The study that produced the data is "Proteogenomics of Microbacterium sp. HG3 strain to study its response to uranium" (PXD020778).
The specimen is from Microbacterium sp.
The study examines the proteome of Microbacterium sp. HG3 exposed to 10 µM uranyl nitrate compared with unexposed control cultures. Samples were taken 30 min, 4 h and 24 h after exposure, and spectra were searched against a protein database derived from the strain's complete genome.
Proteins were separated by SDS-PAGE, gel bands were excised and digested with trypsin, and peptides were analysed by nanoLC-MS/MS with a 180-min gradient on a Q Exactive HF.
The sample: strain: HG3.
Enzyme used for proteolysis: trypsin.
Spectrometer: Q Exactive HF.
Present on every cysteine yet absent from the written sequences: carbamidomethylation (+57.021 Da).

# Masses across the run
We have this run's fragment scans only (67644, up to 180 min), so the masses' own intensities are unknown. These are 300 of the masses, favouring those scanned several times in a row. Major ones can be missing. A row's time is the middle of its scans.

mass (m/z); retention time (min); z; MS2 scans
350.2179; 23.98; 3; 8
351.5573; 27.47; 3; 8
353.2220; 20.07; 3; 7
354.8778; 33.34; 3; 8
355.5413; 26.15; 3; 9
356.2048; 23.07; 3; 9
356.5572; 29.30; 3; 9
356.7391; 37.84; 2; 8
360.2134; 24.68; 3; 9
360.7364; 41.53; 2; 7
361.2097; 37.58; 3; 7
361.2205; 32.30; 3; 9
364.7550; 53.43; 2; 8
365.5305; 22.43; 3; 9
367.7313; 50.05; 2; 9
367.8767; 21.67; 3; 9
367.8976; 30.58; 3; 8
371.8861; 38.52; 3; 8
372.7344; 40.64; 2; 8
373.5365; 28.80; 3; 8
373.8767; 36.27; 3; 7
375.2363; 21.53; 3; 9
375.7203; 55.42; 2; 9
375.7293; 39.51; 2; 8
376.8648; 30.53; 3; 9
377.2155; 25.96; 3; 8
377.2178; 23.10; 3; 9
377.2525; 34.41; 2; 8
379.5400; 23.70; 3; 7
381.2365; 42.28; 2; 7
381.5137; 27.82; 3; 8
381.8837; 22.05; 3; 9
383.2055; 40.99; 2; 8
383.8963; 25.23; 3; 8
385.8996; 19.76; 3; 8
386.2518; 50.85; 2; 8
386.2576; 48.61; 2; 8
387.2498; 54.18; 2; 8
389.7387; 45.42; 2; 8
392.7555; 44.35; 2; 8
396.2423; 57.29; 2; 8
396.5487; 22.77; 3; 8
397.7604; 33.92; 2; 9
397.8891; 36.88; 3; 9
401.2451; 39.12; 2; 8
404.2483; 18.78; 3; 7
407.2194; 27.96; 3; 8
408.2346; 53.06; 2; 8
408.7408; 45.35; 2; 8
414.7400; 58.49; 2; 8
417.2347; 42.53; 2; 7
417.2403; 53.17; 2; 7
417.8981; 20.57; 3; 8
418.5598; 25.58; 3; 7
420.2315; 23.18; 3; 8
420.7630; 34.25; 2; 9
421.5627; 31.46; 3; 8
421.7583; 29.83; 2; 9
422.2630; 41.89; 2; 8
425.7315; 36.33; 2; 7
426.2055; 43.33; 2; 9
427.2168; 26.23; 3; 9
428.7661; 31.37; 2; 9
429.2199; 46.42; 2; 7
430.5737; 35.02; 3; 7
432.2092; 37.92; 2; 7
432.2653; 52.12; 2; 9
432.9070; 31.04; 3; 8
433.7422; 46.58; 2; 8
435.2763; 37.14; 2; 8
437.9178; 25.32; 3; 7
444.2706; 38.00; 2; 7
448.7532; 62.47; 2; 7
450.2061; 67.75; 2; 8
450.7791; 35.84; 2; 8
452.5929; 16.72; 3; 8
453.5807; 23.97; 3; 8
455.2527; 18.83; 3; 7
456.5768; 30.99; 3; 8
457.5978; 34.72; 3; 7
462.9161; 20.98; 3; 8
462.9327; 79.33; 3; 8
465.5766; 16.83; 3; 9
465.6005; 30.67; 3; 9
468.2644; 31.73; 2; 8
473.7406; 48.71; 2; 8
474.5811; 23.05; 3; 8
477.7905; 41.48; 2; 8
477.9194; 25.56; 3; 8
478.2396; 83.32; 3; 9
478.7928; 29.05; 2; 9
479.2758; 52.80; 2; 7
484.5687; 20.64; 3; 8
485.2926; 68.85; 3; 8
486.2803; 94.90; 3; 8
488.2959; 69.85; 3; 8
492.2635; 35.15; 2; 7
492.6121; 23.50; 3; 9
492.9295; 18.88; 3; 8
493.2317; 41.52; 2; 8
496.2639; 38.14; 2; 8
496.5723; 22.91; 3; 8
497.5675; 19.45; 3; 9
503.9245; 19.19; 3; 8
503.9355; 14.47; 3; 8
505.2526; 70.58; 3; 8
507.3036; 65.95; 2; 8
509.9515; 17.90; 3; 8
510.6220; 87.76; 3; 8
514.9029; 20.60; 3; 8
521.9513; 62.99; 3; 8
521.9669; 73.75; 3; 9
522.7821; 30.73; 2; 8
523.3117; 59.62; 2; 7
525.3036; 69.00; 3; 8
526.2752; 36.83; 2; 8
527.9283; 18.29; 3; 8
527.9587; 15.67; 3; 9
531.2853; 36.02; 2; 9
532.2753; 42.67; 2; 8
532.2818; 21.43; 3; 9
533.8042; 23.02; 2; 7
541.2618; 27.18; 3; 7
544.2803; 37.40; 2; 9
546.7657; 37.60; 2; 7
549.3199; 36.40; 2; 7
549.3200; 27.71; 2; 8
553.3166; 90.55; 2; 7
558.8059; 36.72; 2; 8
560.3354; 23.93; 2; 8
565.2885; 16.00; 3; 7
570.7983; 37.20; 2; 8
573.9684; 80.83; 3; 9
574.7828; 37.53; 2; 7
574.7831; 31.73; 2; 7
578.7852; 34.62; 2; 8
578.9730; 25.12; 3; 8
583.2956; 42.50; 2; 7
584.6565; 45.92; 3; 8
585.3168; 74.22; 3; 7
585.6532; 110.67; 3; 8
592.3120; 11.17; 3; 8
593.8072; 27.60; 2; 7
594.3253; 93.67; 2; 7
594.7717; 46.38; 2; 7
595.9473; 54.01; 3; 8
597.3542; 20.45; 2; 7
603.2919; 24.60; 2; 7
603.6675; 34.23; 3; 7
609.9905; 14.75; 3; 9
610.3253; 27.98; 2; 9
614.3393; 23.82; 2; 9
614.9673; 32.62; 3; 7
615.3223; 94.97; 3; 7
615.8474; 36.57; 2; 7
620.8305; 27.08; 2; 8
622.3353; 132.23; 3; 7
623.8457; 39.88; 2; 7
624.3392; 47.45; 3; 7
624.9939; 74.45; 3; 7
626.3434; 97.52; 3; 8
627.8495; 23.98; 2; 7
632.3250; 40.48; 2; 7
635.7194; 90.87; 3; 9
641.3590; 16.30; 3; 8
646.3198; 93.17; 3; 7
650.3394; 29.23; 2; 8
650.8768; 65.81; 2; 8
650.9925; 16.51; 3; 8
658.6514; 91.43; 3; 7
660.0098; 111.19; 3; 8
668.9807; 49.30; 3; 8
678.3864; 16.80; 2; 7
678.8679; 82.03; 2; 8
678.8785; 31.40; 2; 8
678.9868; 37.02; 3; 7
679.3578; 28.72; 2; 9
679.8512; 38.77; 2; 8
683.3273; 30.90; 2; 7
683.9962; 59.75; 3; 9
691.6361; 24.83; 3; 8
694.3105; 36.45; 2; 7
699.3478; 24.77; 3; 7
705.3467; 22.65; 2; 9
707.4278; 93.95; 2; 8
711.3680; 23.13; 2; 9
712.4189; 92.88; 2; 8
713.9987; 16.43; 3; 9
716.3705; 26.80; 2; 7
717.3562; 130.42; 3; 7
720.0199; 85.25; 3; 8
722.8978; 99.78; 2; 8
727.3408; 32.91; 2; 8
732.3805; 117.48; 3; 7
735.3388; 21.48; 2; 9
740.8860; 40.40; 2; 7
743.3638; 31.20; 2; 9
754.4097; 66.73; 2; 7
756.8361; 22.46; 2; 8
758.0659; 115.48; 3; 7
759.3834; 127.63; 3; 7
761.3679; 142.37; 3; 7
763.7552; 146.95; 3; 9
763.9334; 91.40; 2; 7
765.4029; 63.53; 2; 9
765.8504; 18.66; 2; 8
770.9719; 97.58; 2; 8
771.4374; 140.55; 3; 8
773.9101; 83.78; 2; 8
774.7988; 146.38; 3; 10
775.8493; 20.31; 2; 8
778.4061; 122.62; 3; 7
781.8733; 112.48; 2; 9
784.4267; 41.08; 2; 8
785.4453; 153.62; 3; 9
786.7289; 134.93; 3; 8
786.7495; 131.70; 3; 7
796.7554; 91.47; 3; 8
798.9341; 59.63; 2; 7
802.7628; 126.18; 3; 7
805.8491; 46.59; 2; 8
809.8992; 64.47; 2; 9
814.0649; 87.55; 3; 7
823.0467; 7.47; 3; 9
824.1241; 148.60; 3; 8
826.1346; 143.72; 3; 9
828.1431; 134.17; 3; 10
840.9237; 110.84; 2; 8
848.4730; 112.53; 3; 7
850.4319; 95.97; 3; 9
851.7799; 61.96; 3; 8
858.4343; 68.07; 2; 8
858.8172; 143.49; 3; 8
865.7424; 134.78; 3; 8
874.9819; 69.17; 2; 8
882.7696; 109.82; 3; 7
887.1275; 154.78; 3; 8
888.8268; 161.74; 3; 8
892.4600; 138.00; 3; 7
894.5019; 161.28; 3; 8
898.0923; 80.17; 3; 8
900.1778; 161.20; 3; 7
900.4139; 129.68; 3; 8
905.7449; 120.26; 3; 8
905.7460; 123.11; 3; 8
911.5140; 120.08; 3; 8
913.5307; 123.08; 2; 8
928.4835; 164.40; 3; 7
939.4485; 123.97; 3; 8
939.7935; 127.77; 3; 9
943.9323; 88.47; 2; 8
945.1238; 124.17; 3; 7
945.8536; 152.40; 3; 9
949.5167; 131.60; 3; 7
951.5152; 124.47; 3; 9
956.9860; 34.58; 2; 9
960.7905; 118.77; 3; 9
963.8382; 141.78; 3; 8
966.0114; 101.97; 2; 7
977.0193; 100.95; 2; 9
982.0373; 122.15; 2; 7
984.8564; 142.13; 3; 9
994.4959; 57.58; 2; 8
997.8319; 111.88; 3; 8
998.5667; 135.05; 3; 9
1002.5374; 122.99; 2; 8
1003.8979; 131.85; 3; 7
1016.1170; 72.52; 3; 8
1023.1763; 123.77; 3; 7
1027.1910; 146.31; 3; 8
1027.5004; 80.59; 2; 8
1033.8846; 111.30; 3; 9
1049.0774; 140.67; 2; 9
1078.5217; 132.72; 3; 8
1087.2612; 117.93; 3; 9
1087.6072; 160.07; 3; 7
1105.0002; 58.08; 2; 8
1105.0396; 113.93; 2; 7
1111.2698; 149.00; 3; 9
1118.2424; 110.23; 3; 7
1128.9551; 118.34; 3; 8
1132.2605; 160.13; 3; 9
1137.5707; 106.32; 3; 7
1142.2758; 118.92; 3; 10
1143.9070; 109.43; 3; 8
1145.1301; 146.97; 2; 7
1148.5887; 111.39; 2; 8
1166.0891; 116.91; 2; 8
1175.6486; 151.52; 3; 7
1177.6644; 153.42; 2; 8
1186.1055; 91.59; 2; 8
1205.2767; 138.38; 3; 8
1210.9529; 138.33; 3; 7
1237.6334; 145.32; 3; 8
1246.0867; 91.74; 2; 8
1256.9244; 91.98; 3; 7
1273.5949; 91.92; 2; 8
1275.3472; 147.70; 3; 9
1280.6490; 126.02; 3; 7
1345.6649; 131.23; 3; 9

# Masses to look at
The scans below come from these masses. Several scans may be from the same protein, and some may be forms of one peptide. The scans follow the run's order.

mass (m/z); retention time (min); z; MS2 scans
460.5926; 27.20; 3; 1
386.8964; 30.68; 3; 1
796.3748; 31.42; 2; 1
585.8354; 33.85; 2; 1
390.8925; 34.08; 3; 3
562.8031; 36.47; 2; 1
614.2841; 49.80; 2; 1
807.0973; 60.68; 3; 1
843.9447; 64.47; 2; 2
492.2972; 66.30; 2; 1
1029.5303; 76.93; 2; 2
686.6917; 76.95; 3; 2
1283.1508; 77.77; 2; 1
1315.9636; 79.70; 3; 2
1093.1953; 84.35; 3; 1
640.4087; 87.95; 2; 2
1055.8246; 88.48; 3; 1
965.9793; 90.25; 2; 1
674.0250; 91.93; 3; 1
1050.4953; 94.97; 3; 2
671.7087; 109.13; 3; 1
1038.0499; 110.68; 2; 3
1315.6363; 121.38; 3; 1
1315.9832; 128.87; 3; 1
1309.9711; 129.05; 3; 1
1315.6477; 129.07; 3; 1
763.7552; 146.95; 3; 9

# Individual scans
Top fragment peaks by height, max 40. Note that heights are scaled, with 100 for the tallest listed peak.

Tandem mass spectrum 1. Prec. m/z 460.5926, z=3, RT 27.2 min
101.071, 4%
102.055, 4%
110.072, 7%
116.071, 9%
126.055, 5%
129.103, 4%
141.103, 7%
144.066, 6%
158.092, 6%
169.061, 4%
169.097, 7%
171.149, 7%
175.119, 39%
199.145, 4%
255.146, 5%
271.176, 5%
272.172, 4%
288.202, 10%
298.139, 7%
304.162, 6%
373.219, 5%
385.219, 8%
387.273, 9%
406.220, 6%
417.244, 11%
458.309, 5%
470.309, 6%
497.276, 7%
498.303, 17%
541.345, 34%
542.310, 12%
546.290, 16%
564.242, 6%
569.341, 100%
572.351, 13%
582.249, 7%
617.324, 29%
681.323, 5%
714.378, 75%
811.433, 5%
Peak identities:
175.119: y1
304.162: y2
417.244: y3
546.290: y4
617.324: y5
714.378: y6
811.433: y7
406.220: y7 2+
385.219: b3
498.303: b4
569.341: b5
158.092: y1-NH3
373.219: b7-H2O 2+
470.309: a4
541.345: a5
141.103: int AP-CO
169.097: int AP
298.139: int PAE
102.055: imm(E)
Putative peptide: VRELAPPAEIER [secure]
Protein: Polyphosphate kinase 2 family protein (NMQ05_14785, A0ACD4B4C7, Microbacterium maritypicum)
Another precursor seems to contribute: ELHSDVQNAVLR (3+), giving y2 288.202, y3 387.273, y4 458.309, y5 572.351, b5 582.249, b6 681.323

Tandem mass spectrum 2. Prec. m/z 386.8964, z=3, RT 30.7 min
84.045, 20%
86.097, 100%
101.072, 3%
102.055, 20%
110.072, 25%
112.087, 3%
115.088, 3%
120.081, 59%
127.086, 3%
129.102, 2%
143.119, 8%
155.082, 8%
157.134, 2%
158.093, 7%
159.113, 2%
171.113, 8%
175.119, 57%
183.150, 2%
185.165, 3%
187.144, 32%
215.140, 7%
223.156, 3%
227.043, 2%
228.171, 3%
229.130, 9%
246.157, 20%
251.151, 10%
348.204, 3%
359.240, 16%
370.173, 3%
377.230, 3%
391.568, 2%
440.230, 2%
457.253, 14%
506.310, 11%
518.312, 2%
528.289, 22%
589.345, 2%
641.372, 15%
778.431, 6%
Peak identities:
175.119: y1
246.157: y2
457.253: y4
229.130: y4 2+
528.289: y5
641.372: y6
778.431: y7
171.113: b2
518.312: b5
158.093: y1-NH3
440.230: y4-NH3
143.119: a2
127.086: int GP-CO
155.082: int GP
223.156: int LH-CO
251.151: int LH
348.204: int PLH
86.097: imm(L/I)
110.072: imm(H)
112.087: imm(R-NH3)
Putative peptide: LGPLHLAPNAR [secure]

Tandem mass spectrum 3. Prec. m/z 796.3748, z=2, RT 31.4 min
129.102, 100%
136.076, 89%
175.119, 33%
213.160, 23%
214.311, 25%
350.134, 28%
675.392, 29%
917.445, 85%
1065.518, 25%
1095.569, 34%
Peak identities:
175.119: y1
1095.569: y10
350.134: b3
136.076: imm(Y)
Putative peptide: DAYM[+15.9949]SATYVVGKDR [uncertain]

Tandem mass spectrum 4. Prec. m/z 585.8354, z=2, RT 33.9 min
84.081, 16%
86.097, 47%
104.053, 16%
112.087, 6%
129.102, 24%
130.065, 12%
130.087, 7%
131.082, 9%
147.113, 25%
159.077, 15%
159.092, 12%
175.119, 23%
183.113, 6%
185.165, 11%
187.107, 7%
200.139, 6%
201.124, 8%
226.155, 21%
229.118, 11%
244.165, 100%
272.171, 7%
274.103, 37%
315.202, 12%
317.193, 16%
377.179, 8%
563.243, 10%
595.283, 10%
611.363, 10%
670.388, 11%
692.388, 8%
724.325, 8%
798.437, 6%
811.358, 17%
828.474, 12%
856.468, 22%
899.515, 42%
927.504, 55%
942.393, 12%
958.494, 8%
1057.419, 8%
Peak identities:
147.113: y1
244.165: y2
315.202: y3
670.388: b6
856.468: b7
927.504: b8
129.102: y1-H2O
130.087: y1-NH3
226.155: y2-H2O
828.474: a7
899.515: a8
84.081: imm(K-NH3)
86.097: imm(L/I)
112.087: imm(R-NH3)
159.092: imm(W)
Putative peptide: LRTELGWAPK [probable]

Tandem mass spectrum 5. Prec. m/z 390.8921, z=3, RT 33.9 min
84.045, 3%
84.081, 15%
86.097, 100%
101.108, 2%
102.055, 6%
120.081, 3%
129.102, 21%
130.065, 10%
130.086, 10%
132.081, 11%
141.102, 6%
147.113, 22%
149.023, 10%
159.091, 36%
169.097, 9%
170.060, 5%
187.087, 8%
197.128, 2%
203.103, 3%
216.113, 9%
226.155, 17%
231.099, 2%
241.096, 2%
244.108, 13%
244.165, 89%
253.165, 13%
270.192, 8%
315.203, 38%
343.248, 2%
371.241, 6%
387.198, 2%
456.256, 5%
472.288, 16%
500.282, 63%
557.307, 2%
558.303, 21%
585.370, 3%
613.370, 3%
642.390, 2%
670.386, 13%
The same neutral mass as scan 4, in a different charge state and at about the same time. The peaks in common include scan 4's b6, y1, y2 and y3.
Peak identities:
147.113: y1
244.165: y2
315.203: y3
558.303: y5
270.192: b2
371.241: b3
500.282: b4
613.370: b5
670.386: b6
129.102: y1-H2O
130.086: y1-NH3
226.155: y2-H2O
253.165: b2-NH3
343.248: a3
472.288: a4
585.370: a5
642.390: a6
141.102: int AP-CO
169.097: int AP
203.103: int TE-CO
216.113: int GW-CO
231.099: int TE
244.108: int GW
387.198: int RTE
84.045: imm(E-H2O)
84.081: imm(K-NH3)
86.097: imm(L/I)
101.108: imm(K)
102.055: imm(E)
159.091: imm(W)
Putative peptide: LRTELGWAPK [secure]

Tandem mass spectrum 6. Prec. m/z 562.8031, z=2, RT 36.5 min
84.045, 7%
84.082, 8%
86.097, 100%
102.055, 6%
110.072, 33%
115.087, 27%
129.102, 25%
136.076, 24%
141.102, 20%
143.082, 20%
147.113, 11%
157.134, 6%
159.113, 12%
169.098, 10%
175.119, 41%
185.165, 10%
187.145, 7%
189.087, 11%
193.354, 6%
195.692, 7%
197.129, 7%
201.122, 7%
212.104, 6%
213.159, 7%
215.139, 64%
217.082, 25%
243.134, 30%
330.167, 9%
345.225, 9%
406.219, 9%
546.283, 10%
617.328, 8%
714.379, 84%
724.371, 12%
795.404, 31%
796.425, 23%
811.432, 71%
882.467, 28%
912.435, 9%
Against scan 1, the neutral mass is about 255.16 Da lighter. The peaks in common include that scan's y1, y4, y5, y6, y7 and y7 2+. Shifted by that mass: that scan's b4 to 243.134 (b2 here).
Peak identities:
175.119: y1
546.283: y4
617.328: y5
714.379: y6
811.432: y7
406.219: y7 2+
882.467: y8
243.134: b2
102.055: a1
215.139: a2
141.102: int AP-CO
169.098: int AP
84.045: imm(E-H2O)
86.097: imm(L/I)
Putative peptide: ELAPPAEIER [secure]
Protein: Polyphosphate kinase 2 family protein (NMQ05_14785, A0ACD4B4C7, Microbacterium maritypicum)

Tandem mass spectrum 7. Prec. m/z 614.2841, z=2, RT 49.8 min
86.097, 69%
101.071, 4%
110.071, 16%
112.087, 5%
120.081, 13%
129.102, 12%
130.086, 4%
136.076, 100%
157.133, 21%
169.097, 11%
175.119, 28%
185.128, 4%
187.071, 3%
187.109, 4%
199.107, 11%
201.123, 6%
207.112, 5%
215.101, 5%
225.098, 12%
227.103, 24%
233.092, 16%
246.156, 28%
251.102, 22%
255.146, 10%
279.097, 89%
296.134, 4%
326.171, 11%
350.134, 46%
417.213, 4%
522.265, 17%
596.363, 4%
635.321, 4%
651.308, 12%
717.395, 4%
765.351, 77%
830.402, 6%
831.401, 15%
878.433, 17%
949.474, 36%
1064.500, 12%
Peak identities:
175.119: y1
246.156: y2
522.265: y4
651.308: y5
765.351: y6
878.433: y7
949.474: y8
1064.500: y9
279.097: b2
350.134: b3
251.102: a2
157.133: int AI-CO
185.128: int AI
187.071: int DA
86.097: imm(L/I)
112.087: imm(R-NH3)
120.081: imm(F)
136.076: imm(Y)
Putative peptide: YDAINEFEAR [secure]
Protein: Polyphosphate kinase 2 family protein (NMQ05_14785, A0ACD4B4C7, Microbacterium maritypicum)

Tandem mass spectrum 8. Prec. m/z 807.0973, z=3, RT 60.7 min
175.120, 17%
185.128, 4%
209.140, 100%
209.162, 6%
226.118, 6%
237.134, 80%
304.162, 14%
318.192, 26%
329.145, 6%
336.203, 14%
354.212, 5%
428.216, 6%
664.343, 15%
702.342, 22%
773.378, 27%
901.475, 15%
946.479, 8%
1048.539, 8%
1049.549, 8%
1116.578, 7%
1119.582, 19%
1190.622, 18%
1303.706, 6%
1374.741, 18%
Peak identities:
175.120: y1
304.162: y2
702.342: y6
773.378: y7
901.475: y8
1048.539: y9
1119.582: y10
1190.622: y11
1303.706: y12
1374.741: y13
237.134: b2
336.203: b3
664.343: b7
946.479: b10
1116.578: b12
318.192: b3-H2O
1049.549: b22-H2O 2+
209.140: a2
185.128: int AL
226.118: int PQ
329.145: int GGVD
Putative peptide: HVVGGVDPQGVALAAFKAPTAEER [secure]
Protein: Polyphosphate kinase 2 family protein (NMQ05_14785, A0ACD4B4C7, Microbacterium maritypicum)

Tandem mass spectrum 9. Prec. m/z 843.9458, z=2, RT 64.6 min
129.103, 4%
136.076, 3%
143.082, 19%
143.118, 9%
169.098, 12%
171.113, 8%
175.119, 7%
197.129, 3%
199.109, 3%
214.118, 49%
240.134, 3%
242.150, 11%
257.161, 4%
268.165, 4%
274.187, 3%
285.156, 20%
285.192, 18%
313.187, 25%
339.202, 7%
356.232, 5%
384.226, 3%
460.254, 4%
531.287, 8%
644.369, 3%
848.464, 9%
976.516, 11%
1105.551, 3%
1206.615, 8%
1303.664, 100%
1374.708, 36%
Peak identities:
175.119: y1
460.254: y4
531.287: y5
644.369: y6
848.464: y8
976.516: y9
1105.551: y10
1206.615: y11
1303.664: y12
1374.708: y13
143.082: b2
214.118: b3
313.187: b4
384.226: b5
285.192: a4
356.232: a5
143.118: int AV-CO
169.098: int AP
171.113: int AV
199.109: int PT
242.150: int AAV
268.165: int VAP
339.202: int AVAP
Putative peptide: AAAVAPTEQGFLAGVER [secure]

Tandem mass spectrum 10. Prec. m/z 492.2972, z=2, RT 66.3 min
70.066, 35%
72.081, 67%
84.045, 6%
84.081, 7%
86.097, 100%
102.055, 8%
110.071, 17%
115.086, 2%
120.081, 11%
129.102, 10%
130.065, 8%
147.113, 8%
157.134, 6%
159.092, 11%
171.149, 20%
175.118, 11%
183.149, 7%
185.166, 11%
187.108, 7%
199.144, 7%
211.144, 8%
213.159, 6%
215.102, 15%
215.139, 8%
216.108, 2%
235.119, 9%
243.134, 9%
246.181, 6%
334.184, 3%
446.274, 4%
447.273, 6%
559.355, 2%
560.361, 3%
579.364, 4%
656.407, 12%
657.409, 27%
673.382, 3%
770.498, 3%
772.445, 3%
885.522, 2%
Peak identities:
175.118: y1
446.274: y4
559.355: y5
656.407: y6
215.102: b2
187.108: a2
183.149: int LP-CO
211.144: int LP
215.139: int LT
70.066: imm(P)
72.081: imm(V)
86.097: imm(L/I)
216.108: b2 M+1
Putative peptide: VDLPLTIGR [secure]

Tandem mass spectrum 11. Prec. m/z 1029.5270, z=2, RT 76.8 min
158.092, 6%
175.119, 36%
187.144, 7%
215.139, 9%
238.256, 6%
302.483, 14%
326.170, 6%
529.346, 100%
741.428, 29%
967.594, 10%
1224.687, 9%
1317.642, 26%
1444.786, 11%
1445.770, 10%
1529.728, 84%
Peak identities:
175.119: y1
529.346: y5
741.428: y7
967.594: y9
1224.687: y11
1317.642: b11
1529.728: b13
158.092: y1-NH3
326.170: int LPD
Putative peptide: FGSEEQRQELLPDLLAGR [probable]

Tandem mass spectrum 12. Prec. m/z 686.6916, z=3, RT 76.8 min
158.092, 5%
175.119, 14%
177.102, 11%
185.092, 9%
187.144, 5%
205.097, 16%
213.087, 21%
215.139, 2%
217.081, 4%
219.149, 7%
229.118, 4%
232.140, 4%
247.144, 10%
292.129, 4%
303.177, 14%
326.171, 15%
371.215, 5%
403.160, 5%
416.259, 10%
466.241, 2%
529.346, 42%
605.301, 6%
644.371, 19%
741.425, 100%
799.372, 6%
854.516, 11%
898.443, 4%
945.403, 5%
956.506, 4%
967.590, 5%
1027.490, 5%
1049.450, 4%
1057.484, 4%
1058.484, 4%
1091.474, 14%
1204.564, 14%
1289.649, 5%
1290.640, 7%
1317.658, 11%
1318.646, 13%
Same neutral mass as scan 11, at another charge and at about the same time. Recurring here: scan 11's y1, y5, y7 and y9.
Peak identities:
175.119: y1
232.140: y2
303.177: y3
416.259: y4
529.346: y5
644.371: y6
741.425: y7
371.215: y7 2+
854.516: y8
967.590: y9
205.097: b2
292.129: b3
1091.474: b9
1204.564: b10
158.092: y1-NH3
403.160: b4-H2O
945.403: b8-NH3
177.102: a2
185.092: int PD-CO
213.087: int PD
217.081: int SE
229.118: int DL
326.171: int LPD
Putative peptide: FGSEEQRQELLPDLLAGR [secure]

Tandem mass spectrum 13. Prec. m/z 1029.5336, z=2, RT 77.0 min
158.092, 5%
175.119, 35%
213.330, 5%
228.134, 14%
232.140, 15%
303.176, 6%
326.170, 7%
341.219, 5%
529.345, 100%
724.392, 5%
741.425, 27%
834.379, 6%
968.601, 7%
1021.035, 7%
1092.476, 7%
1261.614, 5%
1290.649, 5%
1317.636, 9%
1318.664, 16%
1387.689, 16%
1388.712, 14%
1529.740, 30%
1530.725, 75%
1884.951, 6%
The same neutral mass as scan 12, at another charge and at about the same time. Shared peaks include that scan's y1, y2, y3, y5 and y7.
Peak identities:
175.119: y1
232.140: y2
303.176: y3
529.345: y5
741.425: y7
834.379: b7
1317.636: b11
1529.740: b13
158.092: y1-NH3
724.392: y7-NH3
1021.035: precursor-NH3 2+
326.170: int LPD
Putative peptide: FGSEEQRQELLPDLLAGR [probable]

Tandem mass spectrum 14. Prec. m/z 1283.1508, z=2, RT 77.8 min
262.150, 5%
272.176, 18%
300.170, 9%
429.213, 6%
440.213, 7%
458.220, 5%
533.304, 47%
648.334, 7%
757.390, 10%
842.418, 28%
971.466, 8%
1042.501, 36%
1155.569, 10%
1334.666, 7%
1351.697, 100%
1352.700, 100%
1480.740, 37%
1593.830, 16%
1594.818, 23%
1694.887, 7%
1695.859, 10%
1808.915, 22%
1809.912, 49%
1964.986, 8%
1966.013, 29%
Peak identities:
262.150: y2
533.304: y5
648.334: y6
842.418: y8
971.466: y9
1042.501: y10
1155.569: y11
1351.697: y13
1480.740: y14
1593.830: y15
1694.887: y16
1808.915: y17
1964.986: y19
300.170: b2
429.213: b3
757.390: b7
1594.818: b15
1334.666: y13-NH3
272.176: a2
1352.700: y13 M+1
Putative peptide: WLETAGVNTLEPVIAEGHDGTISR [secure]

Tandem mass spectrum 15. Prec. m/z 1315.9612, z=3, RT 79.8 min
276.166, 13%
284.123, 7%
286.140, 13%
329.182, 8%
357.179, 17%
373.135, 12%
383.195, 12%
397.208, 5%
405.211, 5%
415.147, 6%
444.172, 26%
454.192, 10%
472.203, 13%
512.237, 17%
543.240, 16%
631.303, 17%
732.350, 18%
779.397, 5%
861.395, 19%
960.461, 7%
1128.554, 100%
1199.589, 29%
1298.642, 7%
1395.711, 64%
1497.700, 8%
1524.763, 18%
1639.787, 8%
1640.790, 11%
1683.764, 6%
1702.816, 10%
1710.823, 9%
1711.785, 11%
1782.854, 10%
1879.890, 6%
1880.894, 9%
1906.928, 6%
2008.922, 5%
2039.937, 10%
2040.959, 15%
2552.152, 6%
Peak identities:
276.166: y2
405.211: y3
631.303: y5
732.350: y6
861.395: y7
960.461: y8
1128.554: y10
1199.589: y11
1395.711: y13
1524.763: y14
1639.787: y15
1710.823: y16
1906.928: y18
357.179: b4
472.203: b5
543.240: b6
2039.937: b19
454.192: b5-H2O
329.182: a4
284.123: int DAP
286.140: int AVD
383.195: int VDAP
397.208: int EPVA
415.147: int PSDD
512.237: int PVADE
1640.790: y15 M+1
Putative peptide: DAAVDAPSDDIVEERVVEEPVADEPVAPAVETPEETR [probable]

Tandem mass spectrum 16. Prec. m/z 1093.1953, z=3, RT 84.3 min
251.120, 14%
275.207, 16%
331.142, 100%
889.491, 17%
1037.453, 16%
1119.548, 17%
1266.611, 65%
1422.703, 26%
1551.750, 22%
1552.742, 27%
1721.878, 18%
Peak identities:
275.207: y2
889.491: y7
1119.548: y9
1266.611: y10
1422.703: y12
1551.750: y13
331.142: b3
1552.742: y13 M+1
Putative peptide: AQMFSLDDANVHNIAVEGVFDDCQNLVKK [probable]
Protein: Threonine synthase (thrC, A0A4Y4B651, Microbacterium maritypicum)

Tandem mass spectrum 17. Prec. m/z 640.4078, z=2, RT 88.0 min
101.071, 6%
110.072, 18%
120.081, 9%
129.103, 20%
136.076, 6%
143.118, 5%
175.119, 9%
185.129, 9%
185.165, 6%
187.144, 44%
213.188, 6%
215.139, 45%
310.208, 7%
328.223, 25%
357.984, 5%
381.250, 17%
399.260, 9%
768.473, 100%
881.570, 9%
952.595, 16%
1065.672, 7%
Peak identities:
175.119: y1
768.473: y7
952.595: y9
1065.672: y10
215.139: b2
328.223: b3
399.260: b4
310.208: b3-H2O
381.250: b4-H2O
187.144: a2
185.129: int LA
101.071: imm(Q)
Putative peptide: TLLALPIVVQGR [probable]
Protein: GAF domain-containing protein (F6W70_04130, A0AAD3ZZD9, Microbacterium maritypicum)

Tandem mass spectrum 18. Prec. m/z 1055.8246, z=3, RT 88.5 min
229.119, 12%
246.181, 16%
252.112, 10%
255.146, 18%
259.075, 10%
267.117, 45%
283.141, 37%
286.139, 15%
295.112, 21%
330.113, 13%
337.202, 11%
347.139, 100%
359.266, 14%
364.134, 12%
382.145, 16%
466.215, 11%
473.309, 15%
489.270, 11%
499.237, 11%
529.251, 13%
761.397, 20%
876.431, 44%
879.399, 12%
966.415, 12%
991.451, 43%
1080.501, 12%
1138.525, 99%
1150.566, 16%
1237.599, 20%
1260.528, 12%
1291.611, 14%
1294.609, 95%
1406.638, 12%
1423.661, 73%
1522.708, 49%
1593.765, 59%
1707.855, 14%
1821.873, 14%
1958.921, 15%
Peak identities:
246.181: y2
359.266: y3
473.309: y4
761.397: y6
876.431: y7
991.451: y8
1138.525: y9
1237.599: y10
1294.609: y11
1423.661: y12
1522.708: y13
1593.765: y14
347.139: b3
1406.638: y12-NH3
283.141: b3-CH4SO
330.113: b3-NH3
229.119: int LD
252.112: int HN
267.117: int M[+15.9949]F-CO
286.139: int VEG
295.112: int M[+15.9949]F
364.134: int M[+15.9949]FS-H2O
382.145: int M[+15.9949]FS
Putative peptide: AQM[+15.9949]FSLDDANVHNIAVEGVFDDCQNLVK [probable]
Protein: Threonine synthase (thrC, A0A4Y4B651, Microbacterium maritypicum)

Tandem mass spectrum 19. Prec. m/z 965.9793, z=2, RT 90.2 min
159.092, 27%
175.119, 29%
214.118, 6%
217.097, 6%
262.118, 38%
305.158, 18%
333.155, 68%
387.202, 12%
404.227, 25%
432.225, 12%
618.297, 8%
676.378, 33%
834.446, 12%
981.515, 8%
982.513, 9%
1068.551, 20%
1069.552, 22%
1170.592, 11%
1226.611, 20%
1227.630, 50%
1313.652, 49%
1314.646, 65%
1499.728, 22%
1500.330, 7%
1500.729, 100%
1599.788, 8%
Peak identities:
175.119: y1
676.378: y6
834.446: y8
981.515: y9
1068.551: y10
1226.611: y12
1313.652: y13
1499.728: y14
262.118: b3
333.155: b4
432.225: b5
618.297: b6
305.158: a4
404.227: a5
159.092: imm(W)
982.513: y9 M+1
1069.552: y10 M+1
1314.646: y13 M+1
Putative peptide: GGFAVWSGTSFSAPYVAAR [secure]
Protein: S8/S53 family peptidase (PWF71_00620, A0AAJ6ANI8, Microbacterium maritypicum)

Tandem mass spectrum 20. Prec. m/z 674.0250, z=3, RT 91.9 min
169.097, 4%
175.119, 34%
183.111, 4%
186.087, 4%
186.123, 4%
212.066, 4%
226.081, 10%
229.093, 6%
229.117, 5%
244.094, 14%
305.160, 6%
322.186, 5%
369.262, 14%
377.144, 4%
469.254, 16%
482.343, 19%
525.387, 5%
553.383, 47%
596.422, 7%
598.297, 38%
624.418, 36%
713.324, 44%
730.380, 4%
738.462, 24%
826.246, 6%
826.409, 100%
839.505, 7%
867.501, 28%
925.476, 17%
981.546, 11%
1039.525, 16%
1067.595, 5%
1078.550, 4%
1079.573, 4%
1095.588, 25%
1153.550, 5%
Peak identities:
175.119: y1
322.186: y2
469.254: y3
598.297: y4
713.324: y5
826.409: y6
925.476: y7
1039.525: y8
1153.550: y9
369.262: b3
482.343: b4
553.383: b5
624.418: b6
738.462: b7
867.501: b8
981.546: b9
1095.588: b10
305.160: y2-NH3
525.387: a5
596.422: a6
839.505: a8
1067.595: a10
186.087: int AN
226.081: int NE-H2O
229.093: int NN
229.117: int LD
244.094: int NE
Putative peptide: RLVLAANENNVLDEFFR [secure]
Protein: Threonine synthase (thrC, A0A4Y4B651, Microbacterium maritypicum)

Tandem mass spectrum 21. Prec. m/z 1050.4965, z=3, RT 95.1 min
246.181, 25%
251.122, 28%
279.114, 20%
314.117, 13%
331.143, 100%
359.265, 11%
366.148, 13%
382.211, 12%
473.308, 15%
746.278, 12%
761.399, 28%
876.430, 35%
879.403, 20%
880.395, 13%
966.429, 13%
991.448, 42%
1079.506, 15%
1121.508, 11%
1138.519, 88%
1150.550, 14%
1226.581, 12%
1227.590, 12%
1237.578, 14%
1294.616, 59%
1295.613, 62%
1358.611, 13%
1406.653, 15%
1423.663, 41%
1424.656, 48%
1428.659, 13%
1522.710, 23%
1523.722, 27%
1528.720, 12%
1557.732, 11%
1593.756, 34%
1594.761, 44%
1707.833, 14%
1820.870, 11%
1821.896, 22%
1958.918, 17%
Compared with scan 18, the neutral mass is about 15.98 Da lighter. The peaks in common include that scan's y7, y8, y9, y10, y11, y12, y13 and y14.
Peak identities:
246.181: y2
359.265: y3
473.308: y4
761.399: y6
876.430: y7
991.448: y8
1138.519: y9
1237.578: y10
1294.616: y11
1423.663: y12
1522.710: y13
1593.756: y14
1820.870: y16
331.143: b3
1121.508: y9-NH3
1227.590: y22-H2O 2+
314.117: b3-NH3
251.122: int MF-CO
279.114: int MF
366.148: int MFS
1295.613: y11 M+1
1424.656: y12 M+1
1523.722: y13 M+1
1594.761: y14 M+1
Putative peptide: AQMFSLDDANVHNIAVEGVFDDCQNLVK [secure]
Protein: Threonine synthase (thrC, A0A4Y4B651, Microbacterium maritypicum)

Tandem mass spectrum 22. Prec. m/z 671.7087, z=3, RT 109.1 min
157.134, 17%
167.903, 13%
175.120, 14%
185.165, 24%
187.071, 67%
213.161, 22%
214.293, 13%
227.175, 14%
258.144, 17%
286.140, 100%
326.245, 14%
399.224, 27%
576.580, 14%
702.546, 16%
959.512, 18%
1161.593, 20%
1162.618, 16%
Peak identities:
175.120: y1
1161.593: y12
187.071: b2
286.140: b3
399.224: b4
258.144: a3
185.165: int VL-CO
213.161: int VL
227.175: int LL
326.245: int VLL
Putative peptide: DAVLLVLQAMDSAGKGGIVR [probable]
Protein: Polyphosphate kinase 2 family protein (NMQ05_14785, A0ACD4B4C7, Microbacterium maritypicum)

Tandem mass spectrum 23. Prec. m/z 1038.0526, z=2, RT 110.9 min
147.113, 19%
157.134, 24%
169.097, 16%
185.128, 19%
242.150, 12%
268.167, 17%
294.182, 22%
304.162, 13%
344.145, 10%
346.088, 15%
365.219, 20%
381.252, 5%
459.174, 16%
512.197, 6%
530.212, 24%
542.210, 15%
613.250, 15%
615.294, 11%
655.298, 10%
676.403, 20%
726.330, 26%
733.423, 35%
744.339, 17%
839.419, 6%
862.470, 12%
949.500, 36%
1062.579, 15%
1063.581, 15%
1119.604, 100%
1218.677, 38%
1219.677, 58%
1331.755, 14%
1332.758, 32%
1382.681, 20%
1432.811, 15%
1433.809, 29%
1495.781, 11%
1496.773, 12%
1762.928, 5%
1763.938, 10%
Peak identities:
147.113: y1
294.182: y2
365.219: y3
676.403: y6
733.423: y7
862.470: y8
949.500: y9
1062.579: y10
1119.604: y11
1218.677: y12
1331.755: y13
1432.811: y14
185.128: b2
530.212: b5
744.339: b7
512.197: b5-H2O
726.330: b7-H2O
839.419: b8-H2O
157.134: a2
344.145: int IDD
346.088: int DDD
459.174: int IDDD
1063.581: y10 M+1
Putative peptide: AIDDDLTLVGLSEGPTLAFK [secure]
Protein: Threonine synthase (thrC, A0A4Y4B651, Microbacterium maritypicum)

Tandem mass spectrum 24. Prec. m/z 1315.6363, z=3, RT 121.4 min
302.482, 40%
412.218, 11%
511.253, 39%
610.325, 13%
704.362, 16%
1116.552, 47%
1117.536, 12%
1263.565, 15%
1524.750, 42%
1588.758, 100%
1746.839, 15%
Peak identities:
704.362: y6
1116.552: y10
1588.758: y14
1263.565: b12
1746.839: b17
1524.750: y14-CH4SO
511.253: int PDGGLA
Putative peptide: GGMQPQSFSETLLEGLAPDGGLAVPEVM[+15.9949]PTVDGETLER at M+1 [uncertain]
Protein: Threonine synthase (thrC, A0A4Y4B651, Microbacterium maritypicum), if the peptide is right

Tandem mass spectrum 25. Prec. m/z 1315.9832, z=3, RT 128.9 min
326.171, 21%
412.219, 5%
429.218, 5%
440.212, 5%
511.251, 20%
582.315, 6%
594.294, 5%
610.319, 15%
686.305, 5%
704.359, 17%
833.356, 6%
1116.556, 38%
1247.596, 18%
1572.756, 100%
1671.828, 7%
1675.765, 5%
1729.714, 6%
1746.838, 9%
Peak identities:
704.359: y6
1116.556: y10
1247.596: y11
1572.756: y14
1671.828: y15
326.171: int VPE
429.218: int VMPT
440.212: int PDGGL
511.251: int PDGGLA
Putative peptide: GGM[+15.9949]QPQSFSETLLEGLAPDGGLAVPEVMPTVDGETLER at M+2 [uncertain]; or GGMQPQSFSETLLEGLAP[+15.9949]DGGLAVPEVMPTVDGETLER at M+2 [outside chance]
Protein: Threonine synthase (thrC, A0A4Y4B651, Microbacterium maritypicum), if the peptide is right

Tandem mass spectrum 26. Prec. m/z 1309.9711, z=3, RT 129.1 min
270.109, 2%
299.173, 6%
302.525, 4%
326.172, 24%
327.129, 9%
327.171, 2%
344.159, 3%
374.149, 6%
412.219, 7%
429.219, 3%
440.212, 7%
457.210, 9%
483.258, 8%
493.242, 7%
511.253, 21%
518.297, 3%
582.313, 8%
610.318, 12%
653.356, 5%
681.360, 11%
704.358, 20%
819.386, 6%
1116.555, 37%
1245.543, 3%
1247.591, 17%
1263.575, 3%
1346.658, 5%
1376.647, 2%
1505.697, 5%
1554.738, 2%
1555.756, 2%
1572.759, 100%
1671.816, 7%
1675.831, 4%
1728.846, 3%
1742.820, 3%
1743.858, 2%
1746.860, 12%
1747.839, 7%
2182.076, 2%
Peak identities:
518.297: y4
704.358: y6
819.386: y7
1116.555: y10
1247.591: y11
1346.658: y12
1572.759: y14
1671.816: y15
2182.076: y21
374.149: b4
1263.575: b12
1376.647: b13
1505.697: b14
1675.831: b16
1746.860: b17
1554.738: y14-H2O
1555.756: y14-NH3
1245.543: b12-H2O
1728.846: b17-H2O
270.109: int PDG
299.173: int GGLA
326.172: int VPE
327.129: int PDGG
429.219: int VMPT
440.212: int PDGGL
457.210: int PEVM
511.253: int PDGGLA
Putative peptide: GGMQPQSFSETLLEGLAPDGGLAVPEVMPTVDGETLER [probable]
Protein: Threonine synthase (thrC, A0A4Y4B651, Microbacterium maritypicum)

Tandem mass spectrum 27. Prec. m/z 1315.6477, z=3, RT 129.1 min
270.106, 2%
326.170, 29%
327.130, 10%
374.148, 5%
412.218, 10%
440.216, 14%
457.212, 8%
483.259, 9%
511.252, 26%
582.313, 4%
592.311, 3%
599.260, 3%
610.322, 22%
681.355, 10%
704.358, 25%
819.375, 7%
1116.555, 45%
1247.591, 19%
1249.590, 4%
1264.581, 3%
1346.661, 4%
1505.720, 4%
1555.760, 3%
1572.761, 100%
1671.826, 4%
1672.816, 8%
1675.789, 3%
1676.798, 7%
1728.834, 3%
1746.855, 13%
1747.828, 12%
Peak identities:
704.358: y6
819.375: y7
1116.555: y10
1247.591: y11
1346.661: y12
1572.761: y14
1671.826: y15
374.148: b4
599.260: b6
1675.789: b16
1746.855: b17
1728.834: b17-H2O
326.170: int VPE
457.212: int PEVM
1672.816: y15 M+1
1676.798: b16 M+1
Putative peptide: GGMQPQSFSETLLEGLAP[+15.9949]DGGLAVPEVMPTVDGETLER at M+1 [probable]
Protein: Threonine synthase (thrC, A0A4Y4B651, Microbacterium maritypicum)

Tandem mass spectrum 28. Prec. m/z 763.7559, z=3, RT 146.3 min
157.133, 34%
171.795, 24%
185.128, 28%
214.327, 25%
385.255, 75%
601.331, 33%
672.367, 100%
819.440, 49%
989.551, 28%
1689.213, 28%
Peak identities:
385.255: y3
601.331: y5
672.367: y6
819.440: y7
989.551: y9
185.128: b2
157.133: a2
Putative peptide: ALTYPQLATEVLGLFATDIPR [probable]
Protein: Threonine synthase (thrC, A0A4Y4B651, Microbacterium maritypicum)

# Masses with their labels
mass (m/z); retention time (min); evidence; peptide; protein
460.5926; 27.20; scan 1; VRELAPPAEIER; Polyphosphate kinase 2 family protein (A0ACD4B4C7)
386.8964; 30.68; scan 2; LGPLHLAPNAR; -
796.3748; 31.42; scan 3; DAYM[+15.9949]SATYVVGKDR (uncertain); -
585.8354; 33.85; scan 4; LRTELGWAPK; -
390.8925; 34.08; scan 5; LRTELGWAPK; -
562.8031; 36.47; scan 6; ELAPPAEIER; Polyphosphate kinase 2 family protein (A0ACD4B4C7)
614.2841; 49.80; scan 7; YDAINEFEAR; Polyphosphate kinase 2 family protein (A0ACD4B4C7)
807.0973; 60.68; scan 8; HVVGGVDPQGVALAAFKAPTAEER; Polyphosphate kinase 2 family protein (A0ACD4B4C7)
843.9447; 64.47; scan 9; AAAVAPTEQGFLAGVER; -
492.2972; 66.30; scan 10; VDLPLTIGR; -
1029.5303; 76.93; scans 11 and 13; FGSEEQRQELLPDLLAGR; -
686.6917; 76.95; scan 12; FGSEEQRQELLPDLLAGR; -
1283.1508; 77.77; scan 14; WLETAGVNTLEPVIAEGHDGTISR; -
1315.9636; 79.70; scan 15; DAAVDAPSDDIVEERVVEEPVADEPVAPAVETPEETR; -
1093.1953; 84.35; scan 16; AQMFSLDDANVHNIAVEGVFDDCQNLVKK; thrC
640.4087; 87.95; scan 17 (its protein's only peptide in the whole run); TLLALPIVVQGR; GAF domain-containing protein (A0AAD3ZZD9) (rests on one peptide)
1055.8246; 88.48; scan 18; AQM[+15.9949]FSLDDANVHNIAVEGVFDDCQNLVK; thrC
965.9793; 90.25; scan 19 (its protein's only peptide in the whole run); GGFAVWSGTSFSAPYVAAR; S8/S53 family peptidase (A0AAJ6ANI8) (rests on one peptide)
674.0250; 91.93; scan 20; RLVLAANENNVLDEFFR; thrC
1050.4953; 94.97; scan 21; AQMFSLDDANVHNIAVEGVFDDCQNLVK; thrC
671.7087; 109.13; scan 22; DAVLLVLQAMDSAGKGGIVR; Polyphosphate kinase 2 family protein (A0ACD4B4C7)
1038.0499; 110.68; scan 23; AIDDDLTLVGLSEGPTLAFK; thrC
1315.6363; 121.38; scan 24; GGMQPQSFSETLLEGLAPDGGLAVPEVM[+15.9949]PTVDGETLER at M+1 (uncertain); thrC, if the peptide is right
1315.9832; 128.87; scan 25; GGM[+15.9949]QPQSFSETLLEGLAPDGGLAVPEVMPTVDGETLER at M+2 (only a guess); thrC, if the peptide is right
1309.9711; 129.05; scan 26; GGMQPQSFSETLLEGLAPDGGLAVPEVMPTVDGETLER; thrC
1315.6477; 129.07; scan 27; GGMQPQSFSETLLEGLAP[+15.9949]DGGLAVPEVMPTVDGETLER at M+1; thrC
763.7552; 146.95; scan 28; ALTYPQLATEVLGLFATDIPR; thrC

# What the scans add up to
- Scans 1, 6, 7, 8 and 22: 5 peptides of Polyphosphate kinase 2 family protein (NMQ05_14785, A0ACD4B4C7, Microbacterium maritypicum). These scans cover residues 65-108, 142-153 and 155-164 of its 280 residues.
- Scans 16, 18, 20, 21, 23, 26, 27 and 28: 6 peptides of Threonine synthase (thrC, A0A4Y4B651, Microbacterium maritypicum). These scans cover residues 8-45, 48-68, 91-110, 173-201 and 275-291 of its 467 residues. Scans 24 and 25 may belong here too.